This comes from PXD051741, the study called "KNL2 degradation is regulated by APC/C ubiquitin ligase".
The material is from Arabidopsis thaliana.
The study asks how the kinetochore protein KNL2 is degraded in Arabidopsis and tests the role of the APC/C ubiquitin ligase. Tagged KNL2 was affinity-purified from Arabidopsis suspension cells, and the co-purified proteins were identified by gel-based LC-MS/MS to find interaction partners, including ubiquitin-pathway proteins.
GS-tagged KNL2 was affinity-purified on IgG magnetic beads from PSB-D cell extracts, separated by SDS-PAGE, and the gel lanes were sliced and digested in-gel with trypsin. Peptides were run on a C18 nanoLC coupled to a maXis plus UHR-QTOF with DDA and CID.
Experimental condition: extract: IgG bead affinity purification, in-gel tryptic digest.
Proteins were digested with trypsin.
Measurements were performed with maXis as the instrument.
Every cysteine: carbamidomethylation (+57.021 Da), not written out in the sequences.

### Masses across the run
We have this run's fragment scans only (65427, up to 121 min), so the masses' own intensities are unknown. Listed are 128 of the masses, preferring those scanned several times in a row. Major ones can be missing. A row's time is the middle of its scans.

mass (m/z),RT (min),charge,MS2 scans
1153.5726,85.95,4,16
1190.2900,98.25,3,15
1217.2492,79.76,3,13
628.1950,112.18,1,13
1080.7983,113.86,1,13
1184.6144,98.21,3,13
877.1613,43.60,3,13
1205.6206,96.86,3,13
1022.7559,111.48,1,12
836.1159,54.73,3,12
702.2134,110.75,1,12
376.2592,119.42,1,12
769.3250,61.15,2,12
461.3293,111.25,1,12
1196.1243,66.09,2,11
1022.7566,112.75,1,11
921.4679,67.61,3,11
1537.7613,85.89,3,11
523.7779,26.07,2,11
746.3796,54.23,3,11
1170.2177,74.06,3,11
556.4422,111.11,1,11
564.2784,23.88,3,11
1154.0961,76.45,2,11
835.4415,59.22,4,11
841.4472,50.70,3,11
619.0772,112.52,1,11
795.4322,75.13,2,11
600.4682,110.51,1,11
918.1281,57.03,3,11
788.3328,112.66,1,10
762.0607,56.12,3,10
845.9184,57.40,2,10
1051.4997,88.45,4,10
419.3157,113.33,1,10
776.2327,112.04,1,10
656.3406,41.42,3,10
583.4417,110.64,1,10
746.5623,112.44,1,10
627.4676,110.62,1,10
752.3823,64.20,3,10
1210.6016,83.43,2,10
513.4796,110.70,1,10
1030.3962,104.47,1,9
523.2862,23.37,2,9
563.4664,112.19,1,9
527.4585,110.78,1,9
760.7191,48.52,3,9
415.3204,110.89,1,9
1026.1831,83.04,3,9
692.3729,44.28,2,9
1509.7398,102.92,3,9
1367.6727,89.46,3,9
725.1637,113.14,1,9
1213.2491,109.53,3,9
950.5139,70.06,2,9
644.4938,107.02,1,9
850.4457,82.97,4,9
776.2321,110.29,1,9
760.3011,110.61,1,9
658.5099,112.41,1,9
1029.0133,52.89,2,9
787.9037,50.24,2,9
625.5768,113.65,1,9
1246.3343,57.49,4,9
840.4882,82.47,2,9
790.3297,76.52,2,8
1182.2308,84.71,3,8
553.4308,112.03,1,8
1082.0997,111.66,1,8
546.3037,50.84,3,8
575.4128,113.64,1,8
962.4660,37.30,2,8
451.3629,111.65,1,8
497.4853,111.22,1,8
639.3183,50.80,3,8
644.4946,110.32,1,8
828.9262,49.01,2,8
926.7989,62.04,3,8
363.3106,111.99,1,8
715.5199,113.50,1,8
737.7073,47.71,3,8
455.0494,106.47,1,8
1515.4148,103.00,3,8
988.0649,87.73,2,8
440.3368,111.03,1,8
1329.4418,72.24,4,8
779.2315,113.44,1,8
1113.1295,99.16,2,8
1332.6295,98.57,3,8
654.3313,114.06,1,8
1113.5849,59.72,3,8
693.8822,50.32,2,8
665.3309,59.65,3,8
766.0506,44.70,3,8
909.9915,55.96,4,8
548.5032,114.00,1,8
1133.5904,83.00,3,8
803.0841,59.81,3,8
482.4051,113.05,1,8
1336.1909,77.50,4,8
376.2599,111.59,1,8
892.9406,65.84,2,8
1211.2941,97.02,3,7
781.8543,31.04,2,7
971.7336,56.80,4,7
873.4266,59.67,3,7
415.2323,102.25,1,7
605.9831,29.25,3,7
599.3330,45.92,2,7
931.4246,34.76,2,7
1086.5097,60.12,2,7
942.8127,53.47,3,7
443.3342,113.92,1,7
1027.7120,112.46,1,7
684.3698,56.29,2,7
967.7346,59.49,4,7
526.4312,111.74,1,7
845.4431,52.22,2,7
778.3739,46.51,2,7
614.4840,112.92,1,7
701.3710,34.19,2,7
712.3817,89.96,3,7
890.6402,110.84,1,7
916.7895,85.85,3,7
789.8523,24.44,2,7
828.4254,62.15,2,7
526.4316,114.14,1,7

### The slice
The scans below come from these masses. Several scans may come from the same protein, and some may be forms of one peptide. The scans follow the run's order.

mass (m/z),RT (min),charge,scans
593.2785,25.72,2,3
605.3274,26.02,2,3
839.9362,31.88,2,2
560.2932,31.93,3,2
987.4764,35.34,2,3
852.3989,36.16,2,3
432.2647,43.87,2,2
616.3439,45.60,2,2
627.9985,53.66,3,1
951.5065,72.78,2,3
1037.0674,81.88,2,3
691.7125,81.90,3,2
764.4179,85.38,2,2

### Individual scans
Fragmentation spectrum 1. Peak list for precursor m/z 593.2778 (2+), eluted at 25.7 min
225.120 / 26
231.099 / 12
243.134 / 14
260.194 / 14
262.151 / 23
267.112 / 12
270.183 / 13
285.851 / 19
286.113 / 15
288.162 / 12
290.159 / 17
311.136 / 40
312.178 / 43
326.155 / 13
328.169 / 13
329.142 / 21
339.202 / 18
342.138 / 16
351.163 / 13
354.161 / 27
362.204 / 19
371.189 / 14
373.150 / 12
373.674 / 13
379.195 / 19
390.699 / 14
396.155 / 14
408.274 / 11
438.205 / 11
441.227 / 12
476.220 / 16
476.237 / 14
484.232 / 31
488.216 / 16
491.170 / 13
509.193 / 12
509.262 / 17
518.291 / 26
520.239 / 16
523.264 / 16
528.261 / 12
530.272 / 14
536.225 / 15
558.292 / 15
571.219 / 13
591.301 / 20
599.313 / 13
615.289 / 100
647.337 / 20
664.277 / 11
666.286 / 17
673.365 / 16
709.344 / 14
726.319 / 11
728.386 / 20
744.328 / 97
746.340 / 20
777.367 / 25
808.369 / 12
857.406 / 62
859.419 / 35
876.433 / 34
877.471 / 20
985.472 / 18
Proposed sequence: EAQLESSEHR (confidence 99%)
Protein: COP1-interactive protein 1 (CIP1, F4JZY1)
Fragment matches: 311.136 -> b3-H2O, 312.178 -> y2, 329.142 -> b3, 441.227 -> y3, 484.232 -> y8-H2O 2+, 520.239 -> y9-NH3 2+, 528.261 -> y4, 615.289 -> y5, 726.319 -> y6-H2O, 744.328 -> y6, 857.406 -> y7, 985.472 -> y8

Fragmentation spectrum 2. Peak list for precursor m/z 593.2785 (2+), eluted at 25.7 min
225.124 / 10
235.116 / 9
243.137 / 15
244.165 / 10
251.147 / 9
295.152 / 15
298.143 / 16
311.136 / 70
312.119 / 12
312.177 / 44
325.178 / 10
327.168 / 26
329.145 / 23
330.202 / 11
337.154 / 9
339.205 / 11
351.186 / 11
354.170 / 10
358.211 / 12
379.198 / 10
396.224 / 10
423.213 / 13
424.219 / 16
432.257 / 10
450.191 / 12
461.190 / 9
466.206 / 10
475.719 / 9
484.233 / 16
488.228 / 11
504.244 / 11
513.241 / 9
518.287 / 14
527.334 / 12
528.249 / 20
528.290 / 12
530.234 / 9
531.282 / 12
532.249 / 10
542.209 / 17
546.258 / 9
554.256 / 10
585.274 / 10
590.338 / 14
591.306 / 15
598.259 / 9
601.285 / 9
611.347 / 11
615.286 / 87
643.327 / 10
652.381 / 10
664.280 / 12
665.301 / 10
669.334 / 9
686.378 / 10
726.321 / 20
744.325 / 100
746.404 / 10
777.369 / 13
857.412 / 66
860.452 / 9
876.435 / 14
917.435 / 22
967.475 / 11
Same precursor as scan 1 and at about the same time. Shared peaks include that scan's b3, y2, y4, y5, y6 and y7.
Proposed sequence: EAQLESSEHR (confidence 99%)
Protein: COP1-interactive protein 1 (CIP1, F4JZY1)
Fragment matches: 295.152 -> y2-NH3, 311.136 -> b3-H2O, 312.119 -> b3-NH3, 312.177 -> y2, 329.145 -> b3, 423.213 -> y3-H2O, 424.219 -> b4-H2O, 484.233 -> y8-H2O 2+, 528.249 -> y4, 598.259 -> y5-NH3, 615.286 -> y5, 726.321 -> y6-H2O, 744.325 -> y6, 857.412 -> y7

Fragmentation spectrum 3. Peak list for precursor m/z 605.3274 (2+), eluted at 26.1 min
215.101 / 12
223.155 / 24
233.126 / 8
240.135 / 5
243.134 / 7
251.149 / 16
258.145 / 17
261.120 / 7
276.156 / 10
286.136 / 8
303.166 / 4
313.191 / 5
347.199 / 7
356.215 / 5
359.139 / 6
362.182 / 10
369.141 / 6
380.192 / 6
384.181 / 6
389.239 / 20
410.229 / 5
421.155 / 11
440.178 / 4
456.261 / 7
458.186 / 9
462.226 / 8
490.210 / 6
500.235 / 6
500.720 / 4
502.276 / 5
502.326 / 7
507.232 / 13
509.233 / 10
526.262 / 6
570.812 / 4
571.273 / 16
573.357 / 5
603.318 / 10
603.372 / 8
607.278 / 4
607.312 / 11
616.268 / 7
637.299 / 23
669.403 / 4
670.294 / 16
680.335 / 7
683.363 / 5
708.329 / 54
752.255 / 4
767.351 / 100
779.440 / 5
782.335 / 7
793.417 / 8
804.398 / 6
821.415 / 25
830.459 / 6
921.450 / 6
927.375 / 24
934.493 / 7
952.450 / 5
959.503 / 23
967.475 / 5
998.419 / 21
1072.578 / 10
Proposed sequence: HLEEQALLEK (confidence 99%)
Protein: COP1-interactive protein 1 (CIP1, F4JZY1)
Fragment matches: 223.155 -> a2, 251.149 -> b2, 258.145 -> y2-H2O, 276.156 -> y2, 356.215 -> internal LLE, 362.182 -> b3-H2O, 380.192 -> b3, 389.239 -> y3, 458.186 -> internal EEQA, 500.235 -> internal LEEQ, 502.326 -> y4, 509.233 -> b4, 573.357 -> y5, 637.299 -> b5, 680.335 -> a6, 708.329 -> b6, 793.417 -> a7, 804.398 -> b7-NH3, 821.415 -> b7, 830.459 -> y7, 934.493 -> b8, 959.503 -> y8, 1072.578 -> y9

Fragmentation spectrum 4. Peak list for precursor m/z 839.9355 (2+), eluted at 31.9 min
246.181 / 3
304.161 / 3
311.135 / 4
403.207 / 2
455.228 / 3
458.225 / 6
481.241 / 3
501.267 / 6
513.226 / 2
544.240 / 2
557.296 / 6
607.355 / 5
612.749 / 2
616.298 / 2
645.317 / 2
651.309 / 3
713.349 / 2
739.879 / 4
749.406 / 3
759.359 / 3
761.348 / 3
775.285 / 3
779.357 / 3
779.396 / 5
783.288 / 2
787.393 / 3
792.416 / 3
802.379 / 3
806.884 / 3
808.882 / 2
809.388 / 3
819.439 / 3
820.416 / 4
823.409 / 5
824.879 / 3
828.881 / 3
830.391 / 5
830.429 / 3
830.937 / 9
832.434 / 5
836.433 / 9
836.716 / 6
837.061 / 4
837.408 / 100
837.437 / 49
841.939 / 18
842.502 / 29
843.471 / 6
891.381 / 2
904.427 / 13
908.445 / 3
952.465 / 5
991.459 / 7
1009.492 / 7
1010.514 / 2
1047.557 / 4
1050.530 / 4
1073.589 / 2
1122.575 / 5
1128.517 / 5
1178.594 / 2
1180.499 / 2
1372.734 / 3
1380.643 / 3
Proposed sequence: VTEQVLTEKEEAFR (confidence 90%)
Protein: COP1-interactive protein 1 (CIP1, F4JZY1)
Fragment matches: 458.225 -> b4, 557.296 -> b5, 651.309 -> y5, 739.879 -> y12 2+, 779.396 -> y6, 830.937 -> p-H2O 2+, 908.445 -> y7, 1009.492 -> y8, 1122.575 -> y9

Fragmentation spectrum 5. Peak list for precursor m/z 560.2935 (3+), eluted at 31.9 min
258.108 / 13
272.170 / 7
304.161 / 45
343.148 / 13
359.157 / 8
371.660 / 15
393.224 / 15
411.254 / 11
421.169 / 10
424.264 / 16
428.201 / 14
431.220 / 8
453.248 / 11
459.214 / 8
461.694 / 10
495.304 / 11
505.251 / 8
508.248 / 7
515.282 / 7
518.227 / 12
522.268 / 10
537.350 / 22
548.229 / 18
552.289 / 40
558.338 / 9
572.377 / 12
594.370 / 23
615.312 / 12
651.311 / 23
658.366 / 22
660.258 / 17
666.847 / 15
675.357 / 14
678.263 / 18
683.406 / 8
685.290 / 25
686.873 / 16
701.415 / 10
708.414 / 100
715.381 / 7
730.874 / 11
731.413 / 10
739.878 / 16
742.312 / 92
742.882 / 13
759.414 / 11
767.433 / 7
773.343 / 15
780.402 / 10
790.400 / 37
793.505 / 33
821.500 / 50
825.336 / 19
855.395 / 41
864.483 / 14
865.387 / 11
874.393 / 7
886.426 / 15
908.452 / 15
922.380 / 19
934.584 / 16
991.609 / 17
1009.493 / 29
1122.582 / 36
The same neutral mass as scan 4, at another charge and at about the same time. Shared peaks include that scan's y5, y7, y8, y9 and y12 2+.
Proposed sequence: VTEQVLTEKEEAFR (confidence 99%)
Protein: COP1-interactive protein 1 (CIP1, F4JZY1)
Fragment matches: 393.224 -> y3, 505.251 -> y8 2+, 522.268 -> y4, 651.311 -> y5, 666.847 -> y11-NH3 2+, 675.357 -> y11 2+, 730.874 -> y12-H2O 2+, 739.878 -> y12 2+, 790.400 -> y13 2+, 908.452 -> y7, 1009.493 -> y8, 1122.582 -> y9
Likely interfering peptide: RGPLLGNIIGHEDER, charge 3, m/z 559.30; its peaks: 304.161 -> y2, 424.264 -> b4, 537.350 -> b5, 548.229 -> y4, 594.370 -> b6, 685.290 -> y5, 708.414 -> b7, 742.312 -> y6, 821.500 -> b8, 855.395 -> y7, 934.584 -> b9, 991.609 -> b10

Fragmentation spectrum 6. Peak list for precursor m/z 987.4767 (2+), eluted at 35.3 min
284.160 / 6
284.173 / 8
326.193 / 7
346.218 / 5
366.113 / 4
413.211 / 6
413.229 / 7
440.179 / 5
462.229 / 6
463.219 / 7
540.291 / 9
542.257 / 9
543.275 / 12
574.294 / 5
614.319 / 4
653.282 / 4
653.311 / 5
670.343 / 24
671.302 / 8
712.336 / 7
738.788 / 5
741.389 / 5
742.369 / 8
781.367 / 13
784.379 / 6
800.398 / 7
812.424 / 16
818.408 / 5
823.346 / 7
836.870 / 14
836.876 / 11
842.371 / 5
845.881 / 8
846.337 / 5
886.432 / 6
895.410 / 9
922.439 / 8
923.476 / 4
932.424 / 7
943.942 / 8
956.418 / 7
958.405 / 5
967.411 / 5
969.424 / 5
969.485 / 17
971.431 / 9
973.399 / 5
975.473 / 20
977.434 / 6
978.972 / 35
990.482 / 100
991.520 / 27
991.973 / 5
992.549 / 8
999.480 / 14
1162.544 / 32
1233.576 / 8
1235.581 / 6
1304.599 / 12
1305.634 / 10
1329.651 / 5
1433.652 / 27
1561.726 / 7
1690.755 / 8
Proposed sequence: ALVEQEAAYNTLEEEHK (confidence 99%)
Protein: COP1-interactive protein 1 (CIP1, F4JZY1)
Fragment matches: 284.173 -> y2, 413.211 -> y3, 542.257 -> y4, 653.282 -> y5-H2O, 653.311 -> b6-NH3, 670.343 -> b6, 671.302 -> y5, 741.389 -> b7, 781.367 -> y13 2+, 784.379 -> y6, 812.424 -> b8, 836.876 -> y14-H2O 2+, 845.881 -> y14 2+, 895.410 -> y15 2+, 975.473 -> b9, 978.972 -> p-NH3 2+, 999.480 -> y8, 1162.544 -> y9, 1233.576 -> y10, 1304.599 -> y11, 1433.652 -> y12, 1561.726 -> b14, 1690.755 -> b15

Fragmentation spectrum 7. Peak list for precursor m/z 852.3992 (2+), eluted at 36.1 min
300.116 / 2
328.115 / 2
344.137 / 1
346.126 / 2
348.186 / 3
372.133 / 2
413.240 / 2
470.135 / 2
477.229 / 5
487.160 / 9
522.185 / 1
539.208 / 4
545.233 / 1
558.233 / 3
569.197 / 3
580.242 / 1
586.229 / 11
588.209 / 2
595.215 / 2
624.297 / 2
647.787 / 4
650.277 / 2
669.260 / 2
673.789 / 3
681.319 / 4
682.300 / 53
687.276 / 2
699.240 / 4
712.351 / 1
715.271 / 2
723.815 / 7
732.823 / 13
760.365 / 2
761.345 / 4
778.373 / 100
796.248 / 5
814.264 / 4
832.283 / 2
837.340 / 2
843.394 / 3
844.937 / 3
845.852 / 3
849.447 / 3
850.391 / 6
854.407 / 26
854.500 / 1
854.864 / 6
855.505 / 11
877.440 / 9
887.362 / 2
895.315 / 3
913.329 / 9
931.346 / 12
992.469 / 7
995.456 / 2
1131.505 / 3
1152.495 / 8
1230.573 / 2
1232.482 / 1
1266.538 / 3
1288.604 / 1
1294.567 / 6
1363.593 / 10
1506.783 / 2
Proposed sequence: DSTIGVHEETMESLR (confidence 60%)
Protein: COP1-interactive protein 1 (CIP1, F4JZY1), if the peptide is right
Fragment matches: 843.394 -> p-H2O 2+, 1131.505 -> y9, 1230.573 -> y10

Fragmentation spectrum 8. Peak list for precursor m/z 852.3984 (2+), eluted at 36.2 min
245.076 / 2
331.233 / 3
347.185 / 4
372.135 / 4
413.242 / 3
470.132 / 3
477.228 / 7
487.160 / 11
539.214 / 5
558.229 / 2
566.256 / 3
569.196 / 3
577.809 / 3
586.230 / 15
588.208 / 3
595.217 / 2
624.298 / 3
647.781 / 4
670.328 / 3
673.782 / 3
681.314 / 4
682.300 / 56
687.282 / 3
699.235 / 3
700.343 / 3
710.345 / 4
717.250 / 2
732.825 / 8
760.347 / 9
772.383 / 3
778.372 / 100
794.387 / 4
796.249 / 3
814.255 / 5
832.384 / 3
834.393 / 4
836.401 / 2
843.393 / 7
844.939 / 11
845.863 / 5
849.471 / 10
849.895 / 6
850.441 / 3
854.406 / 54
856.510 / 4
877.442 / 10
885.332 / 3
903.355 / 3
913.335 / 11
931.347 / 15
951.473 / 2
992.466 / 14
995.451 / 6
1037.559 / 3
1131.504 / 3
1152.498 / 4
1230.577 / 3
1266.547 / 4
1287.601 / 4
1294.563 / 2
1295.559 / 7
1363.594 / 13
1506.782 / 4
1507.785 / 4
Proposed sequence: DSTIGVHEETMESLR (confidence 90%)
Protein: COP1-interactive protein 1 (CIP1, F4JZY1)
Fragment matches: 566.256 -> y9 2+, 710.345 -> b7, 843.393 -> p-H2O 2+, 1131.504 -> y9, 1230.577 -> y10, 1287.601 -> y11

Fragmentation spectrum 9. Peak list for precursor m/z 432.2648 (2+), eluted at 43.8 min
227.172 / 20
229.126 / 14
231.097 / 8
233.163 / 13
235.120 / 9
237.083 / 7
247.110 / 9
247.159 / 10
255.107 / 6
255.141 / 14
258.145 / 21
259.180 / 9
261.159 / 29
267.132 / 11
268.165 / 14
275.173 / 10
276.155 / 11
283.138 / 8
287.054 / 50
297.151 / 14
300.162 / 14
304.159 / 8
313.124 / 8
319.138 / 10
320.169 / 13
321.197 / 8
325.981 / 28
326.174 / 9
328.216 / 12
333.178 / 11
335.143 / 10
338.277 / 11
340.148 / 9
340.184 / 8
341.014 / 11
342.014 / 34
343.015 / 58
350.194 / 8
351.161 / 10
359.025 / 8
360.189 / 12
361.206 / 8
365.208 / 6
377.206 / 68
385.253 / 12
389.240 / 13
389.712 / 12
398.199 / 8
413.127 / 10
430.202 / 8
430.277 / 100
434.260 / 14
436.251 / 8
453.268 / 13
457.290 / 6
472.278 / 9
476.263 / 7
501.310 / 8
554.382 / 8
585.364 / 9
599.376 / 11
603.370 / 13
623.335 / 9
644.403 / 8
Proposed sequence: LFLLTEK (confidence 30%)
Protein: COP1-interactive protein 1 (CIP1, F4JZY1), if the peptide is right
Fragment matches: 233.163 -> a2, 258.145 -> y2-H2O, 261.159 -> b2, 276.155 -> y2, 377.206 -> y3, 472.278 -> y4-H2O, 585.364 -> y5-H2O, 603.370 -> y5

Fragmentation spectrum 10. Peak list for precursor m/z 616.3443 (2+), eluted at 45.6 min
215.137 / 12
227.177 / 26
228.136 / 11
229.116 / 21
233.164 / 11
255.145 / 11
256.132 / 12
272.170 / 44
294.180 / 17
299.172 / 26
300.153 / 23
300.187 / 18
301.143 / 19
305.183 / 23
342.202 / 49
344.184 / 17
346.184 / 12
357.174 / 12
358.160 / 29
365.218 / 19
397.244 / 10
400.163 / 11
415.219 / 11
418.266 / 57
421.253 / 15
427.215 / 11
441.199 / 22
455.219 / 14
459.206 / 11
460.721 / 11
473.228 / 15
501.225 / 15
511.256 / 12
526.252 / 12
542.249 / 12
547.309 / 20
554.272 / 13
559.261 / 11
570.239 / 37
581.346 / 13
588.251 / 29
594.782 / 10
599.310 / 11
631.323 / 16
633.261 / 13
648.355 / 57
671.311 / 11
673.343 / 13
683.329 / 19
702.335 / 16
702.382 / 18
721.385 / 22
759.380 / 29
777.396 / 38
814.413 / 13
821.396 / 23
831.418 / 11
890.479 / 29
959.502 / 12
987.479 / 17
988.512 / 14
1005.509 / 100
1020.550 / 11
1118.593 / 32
Proposed sequence: IIDLETEIASK (confidence 99%)
Protein: COP1-interactive protein 1 (CIP1, F4JZY1)
Fragment matches: 227.177 -> b2, 305.183 -> y3, 342.202 -> b3, 344.184 -> internal LET, 358.160 -> internal DLE, 415.219 -> internal TEIA, 418.266 -> y4, 459.206 -> internal DLET, 547.309 -> y5, 631.323 -> y6-NH3, 648.355 -> y6, 759.380 -> y7-H2O, 777.396 -> y7, 814.413 -> b7, 890.479 -> y8, 1005.509 -> y9, 1118.593 -> y10

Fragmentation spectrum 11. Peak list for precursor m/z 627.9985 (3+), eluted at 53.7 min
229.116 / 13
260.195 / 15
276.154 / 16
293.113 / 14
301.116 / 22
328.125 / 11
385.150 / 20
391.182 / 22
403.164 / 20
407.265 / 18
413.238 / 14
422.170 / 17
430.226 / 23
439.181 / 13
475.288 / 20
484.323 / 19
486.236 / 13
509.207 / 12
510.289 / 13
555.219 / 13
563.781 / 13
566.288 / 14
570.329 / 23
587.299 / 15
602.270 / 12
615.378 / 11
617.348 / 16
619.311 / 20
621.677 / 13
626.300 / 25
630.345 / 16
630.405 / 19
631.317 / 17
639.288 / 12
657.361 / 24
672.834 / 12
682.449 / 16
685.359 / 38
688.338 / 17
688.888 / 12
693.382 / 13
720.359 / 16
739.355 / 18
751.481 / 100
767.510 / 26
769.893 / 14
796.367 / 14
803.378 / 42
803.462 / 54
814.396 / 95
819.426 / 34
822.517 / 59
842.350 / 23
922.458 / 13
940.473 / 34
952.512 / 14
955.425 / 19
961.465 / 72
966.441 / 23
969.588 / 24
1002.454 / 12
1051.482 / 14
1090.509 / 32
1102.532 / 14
Proposed sequence: KSEEISEYLSQITNLK (confidence 90%)
Protein: COP1-interactive protein 1 (CIP1, F4JZY1)
Fragment matches: 260.195 -> y2, 475.288 -> y4, 587.299 -> b5, 803.378 -> b7, 803.462 -> y7, 966.441 -> b8
Likely interfering peptide: KLVVLEAWADHLIDEK, charge 3, m/z 627.02; its peaks: 276.154 -> y2, 391.182 -> y3, 617.348 -> y5, 682.449 -> b6, 940.473 -> y8

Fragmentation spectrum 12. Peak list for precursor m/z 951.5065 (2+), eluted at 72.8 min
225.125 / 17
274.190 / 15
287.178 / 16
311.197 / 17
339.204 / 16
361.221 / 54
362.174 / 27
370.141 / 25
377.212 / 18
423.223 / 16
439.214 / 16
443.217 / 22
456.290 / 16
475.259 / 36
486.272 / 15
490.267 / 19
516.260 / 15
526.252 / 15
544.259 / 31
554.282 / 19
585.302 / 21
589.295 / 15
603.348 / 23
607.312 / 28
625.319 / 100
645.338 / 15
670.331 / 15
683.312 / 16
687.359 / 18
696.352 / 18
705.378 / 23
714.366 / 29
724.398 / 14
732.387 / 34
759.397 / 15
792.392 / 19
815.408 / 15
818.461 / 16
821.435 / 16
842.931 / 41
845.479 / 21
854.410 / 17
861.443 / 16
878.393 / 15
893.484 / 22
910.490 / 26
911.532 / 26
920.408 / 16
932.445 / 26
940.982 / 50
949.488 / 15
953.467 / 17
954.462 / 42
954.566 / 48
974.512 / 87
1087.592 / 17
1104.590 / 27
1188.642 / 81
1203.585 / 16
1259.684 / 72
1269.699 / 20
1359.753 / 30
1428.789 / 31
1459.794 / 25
Proposed sequence: ELEATVATLELELESVR (confidence 99%)
Protein: COP1-interactive protein 1 (CIP1, F4JZY1)
Fragment matches: 225.125 -> b2-H2O, 274.190 -> y2, 361.221 -> y3, 443.217 -> b4, 490.267 -> y4, 526.252 -> b5-H2O, 544.259 -> b5, 603.348 -> y5, 625.319 -> b6-H2O, 696.352 -> b7-H2O, 714.366 -> b7, 732.387 -> y6, 815.408 -> b8, 821.435 -> y15-H2O 2+, 845.479 -> y7, 910.490 -> b9-H2O, 974.512 -> y8, 1087.592 -> y9, 1188.642 -> y10, 1259.684 -> y11, 1459.794 -> y13

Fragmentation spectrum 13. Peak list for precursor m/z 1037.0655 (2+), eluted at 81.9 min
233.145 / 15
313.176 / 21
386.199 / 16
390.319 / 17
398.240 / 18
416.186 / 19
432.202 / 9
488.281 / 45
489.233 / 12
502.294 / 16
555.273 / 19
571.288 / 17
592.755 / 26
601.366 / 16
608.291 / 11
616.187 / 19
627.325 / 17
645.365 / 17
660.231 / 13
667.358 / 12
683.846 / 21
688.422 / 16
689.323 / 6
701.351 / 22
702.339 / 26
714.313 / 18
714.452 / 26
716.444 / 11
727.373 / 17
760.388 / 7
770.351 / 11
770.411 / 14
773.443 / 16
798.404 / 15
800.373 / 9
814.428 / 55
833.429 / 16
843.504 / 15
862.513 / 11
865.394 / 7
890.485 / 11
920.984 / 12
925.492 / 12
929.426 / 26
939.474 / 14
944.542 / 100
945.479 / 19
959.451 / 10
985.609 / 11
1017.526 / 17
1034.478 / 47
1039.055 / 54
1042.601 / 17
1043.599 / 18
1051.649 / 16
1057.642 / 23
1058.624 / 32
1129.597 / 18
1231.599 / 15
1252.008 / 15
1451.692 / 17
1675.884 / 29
Proposed sequence: INVASSEIMALTELINNLK (confidence 99%)
Protein: COP1-interactive protein 1 (CIP1, F4JZY1)
Fragment matches: 398.240 -> b4, 488.281 -> y4, 555.273 -> b6-NH3, 601.366 -> y5, 701.351 -> b7, 714.452 -> y6, 814.428 -> b8, 843.504 -> y7, 944.542 -> y8, 945.479 -> b9, 1057.642 -> y9, 1129.597 -> b11, 1675.884 -> y15

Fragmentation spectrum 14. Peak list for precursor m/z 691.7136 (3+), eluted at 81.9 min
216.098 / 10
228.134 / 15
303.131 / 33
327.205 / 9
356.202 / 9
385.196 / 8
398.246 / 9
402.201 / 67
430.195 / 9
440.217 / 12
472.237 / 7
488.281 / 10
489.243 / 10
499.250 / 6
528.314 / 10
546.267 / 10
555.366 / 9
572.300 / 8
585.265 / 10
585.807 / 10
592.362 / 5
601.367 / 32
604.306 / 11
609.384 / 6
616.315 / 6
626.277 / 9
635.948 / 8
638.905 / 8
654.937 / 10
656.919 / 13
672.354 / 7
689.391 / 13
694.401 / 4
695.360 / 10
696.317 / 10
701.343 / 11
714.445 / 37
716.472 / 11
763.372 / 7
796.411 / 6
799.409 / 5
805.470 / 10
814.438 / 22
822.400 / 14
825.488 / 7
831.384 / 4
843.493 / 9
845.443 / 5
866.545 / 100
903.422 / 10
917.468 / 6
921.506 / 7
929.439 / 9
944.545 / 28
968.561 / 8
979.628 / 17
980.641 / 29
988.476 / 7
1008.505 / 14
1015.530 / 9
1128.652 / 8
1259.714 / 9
Same neutral mass as scan 13, at another charge and at about the same time. Recurring here: that scan's b4, b7, b8, y4, y5, y6, y7 and y8.
Proposed sequence: INVASSEIMALTELINNLK (confidence 99%)
Protein: COP1-interactive protein 1 (CIP1, F4JZY1)
Fragment matches: 228.134 -> b2, 327.205 -> b3, 398.246 -> b4, 488.281 -> y4, 572.300 -> b6, 601.367 -> y5, 701.343 -> b7, 714.445 -> y6, 796.411 -> b8-H2O, 814.438 -> b8, 825.488 -> y7-H2O, 843.493 -> y7, 944.545 -> y8, 1128.652 -> y10, 1259.714 -> y11

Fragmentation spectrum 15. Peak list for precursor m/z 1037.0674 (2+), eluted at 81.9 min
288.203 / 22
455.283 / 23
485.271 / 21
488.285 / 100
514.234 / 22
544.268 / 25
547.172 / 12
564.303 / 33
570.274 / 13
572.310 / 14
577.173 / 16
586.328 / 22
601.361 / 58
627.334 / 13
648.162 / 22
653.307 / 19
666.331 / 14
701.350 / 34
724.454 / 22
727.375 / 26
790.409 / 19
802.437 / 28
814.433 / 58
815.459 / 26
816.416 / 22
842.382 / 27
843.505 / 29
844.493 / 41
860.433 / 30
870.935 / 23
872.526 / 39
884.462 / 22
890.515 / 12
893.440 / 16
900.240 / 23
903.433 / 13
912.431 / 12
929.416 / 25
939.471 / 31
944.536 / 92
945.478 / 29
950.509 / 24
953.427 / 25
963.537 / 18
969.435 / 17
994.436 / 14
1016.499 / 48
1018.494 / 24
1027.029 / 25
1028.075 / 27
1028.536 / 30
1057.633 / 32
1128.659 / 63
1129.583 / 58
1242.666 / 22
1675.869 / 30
The same neutral mass as scan 14, in a different charge state and at about the same time. The peaks in common include that scan's b6, b7, b8, y4, y5, y7, y8 and y10.
Proposed sequence: INVASSEIMALTELINNLK (confidence 99%)
Protein: COP1-interactive protein 1 (CIP1, F4JZY1)
Fragment matches: 485.271 -> b5, 488.285 -> y4, 572.310 -> b6, 601.361 -> y5, 701.350 -> b7, 814.433 -> b8, 843.505 -> y7, 944.536 -> y8, 945.478 -> b9, 1016.499 -> b10, 1028.075 -> p-H2O 2+, 1028.536 -> p-NH3 2+, 1057.633 -> y9, 1128.659 -> y10, 1129.583 -> b11, 1242.666 -> y11-NH3, 1675.869 -> y15

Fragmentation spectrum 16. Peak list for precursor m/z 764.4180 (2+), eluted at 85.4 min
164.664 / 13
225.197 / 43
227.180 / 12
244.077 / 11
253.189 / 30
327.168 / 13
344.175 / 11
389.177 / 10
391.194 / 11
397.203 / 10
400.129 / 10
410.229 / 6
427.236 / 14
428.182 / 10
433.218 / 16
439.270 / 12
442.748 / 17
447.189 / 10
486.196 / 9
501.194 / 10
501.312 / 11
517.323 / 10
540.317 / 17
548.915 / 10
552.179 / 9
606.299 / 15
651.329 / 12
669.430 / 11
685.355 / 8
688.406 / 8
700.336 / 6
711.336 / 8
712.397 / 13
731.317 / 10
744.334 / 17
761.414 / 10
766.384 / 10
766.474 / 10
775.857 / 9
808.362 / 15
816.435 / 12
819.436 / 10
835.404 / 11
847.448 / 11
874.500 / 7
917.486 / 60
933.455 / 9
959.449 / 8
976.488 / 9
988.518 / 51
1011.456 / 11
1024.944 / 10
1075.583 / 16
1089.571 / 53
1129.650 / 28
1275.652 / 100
Proposed sequence: [Delta:H(2)C(2)]-ILWTATNWVIER (confidence 40%)
Protein: COP1-interactive protein 1 (CIP1, F4JZY1), if the peptide is right
Fragment matches: 225.197 -> a2, 253.189 -> b2, 439.270 -> b3, 540.317 -> b4, 685.355 -> y5-NH3, 712.397 -> b6, 816.435 -> y6, 917.486 -> y7, 988.518 -> y8, 1089.571 -> y9, 1275.652 -> y10

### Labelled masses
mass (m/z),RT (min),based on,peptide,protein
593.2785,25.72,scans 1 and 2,EAQLESSEHR,CIP1
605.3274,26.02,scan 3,HLEEQALLEK,CIP1
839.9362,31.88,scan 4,VTEQVLTEKEEAFR,CIP1
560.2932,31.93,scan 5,VTEQVLTEKEEAFR,CIP1
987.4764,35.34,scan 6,ALVEQEAAYNTLEEEHK,CIP1
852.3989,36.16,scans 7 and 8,DSTIGVHEETMESLR,CIP1
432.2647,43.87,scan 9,LFLLTEK (only a guess),"CIP1, if the peptide is right"
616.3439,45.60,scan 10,IIDLETEIASK,CIP1
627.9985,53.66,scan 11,KSEEISEYLSQITNLK,CIP1
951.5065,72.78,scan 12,ELEATVATLELELESVR,CIP1
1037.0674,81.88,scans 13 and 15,INVASSEIMALTELINNLK,CIP1
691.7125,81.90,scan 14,INVASSEIMALTELINNLK,CIP1
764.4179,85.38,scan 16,[Delta:H(2)C(2)]-ILWTATNWVIER (only a guess),"CIP1, if the peptide is right"

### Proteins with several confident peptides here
- Scans 1, 2, 3, 4, 5, 6, 8, 10, 11, 12, 13, 14 and 15: 9 peptides of COP1-interactive protein 1 (CIP1, F4JZY1). These scans cover residues 948-957, 1030-1046, 1049-1059, 1179-1194, 1253-1271, 1308-1324, 1362-1376, 1409-1422 and 1428-1437 of its 1586 residues. Scans 7, 9 and 16 may belong here too.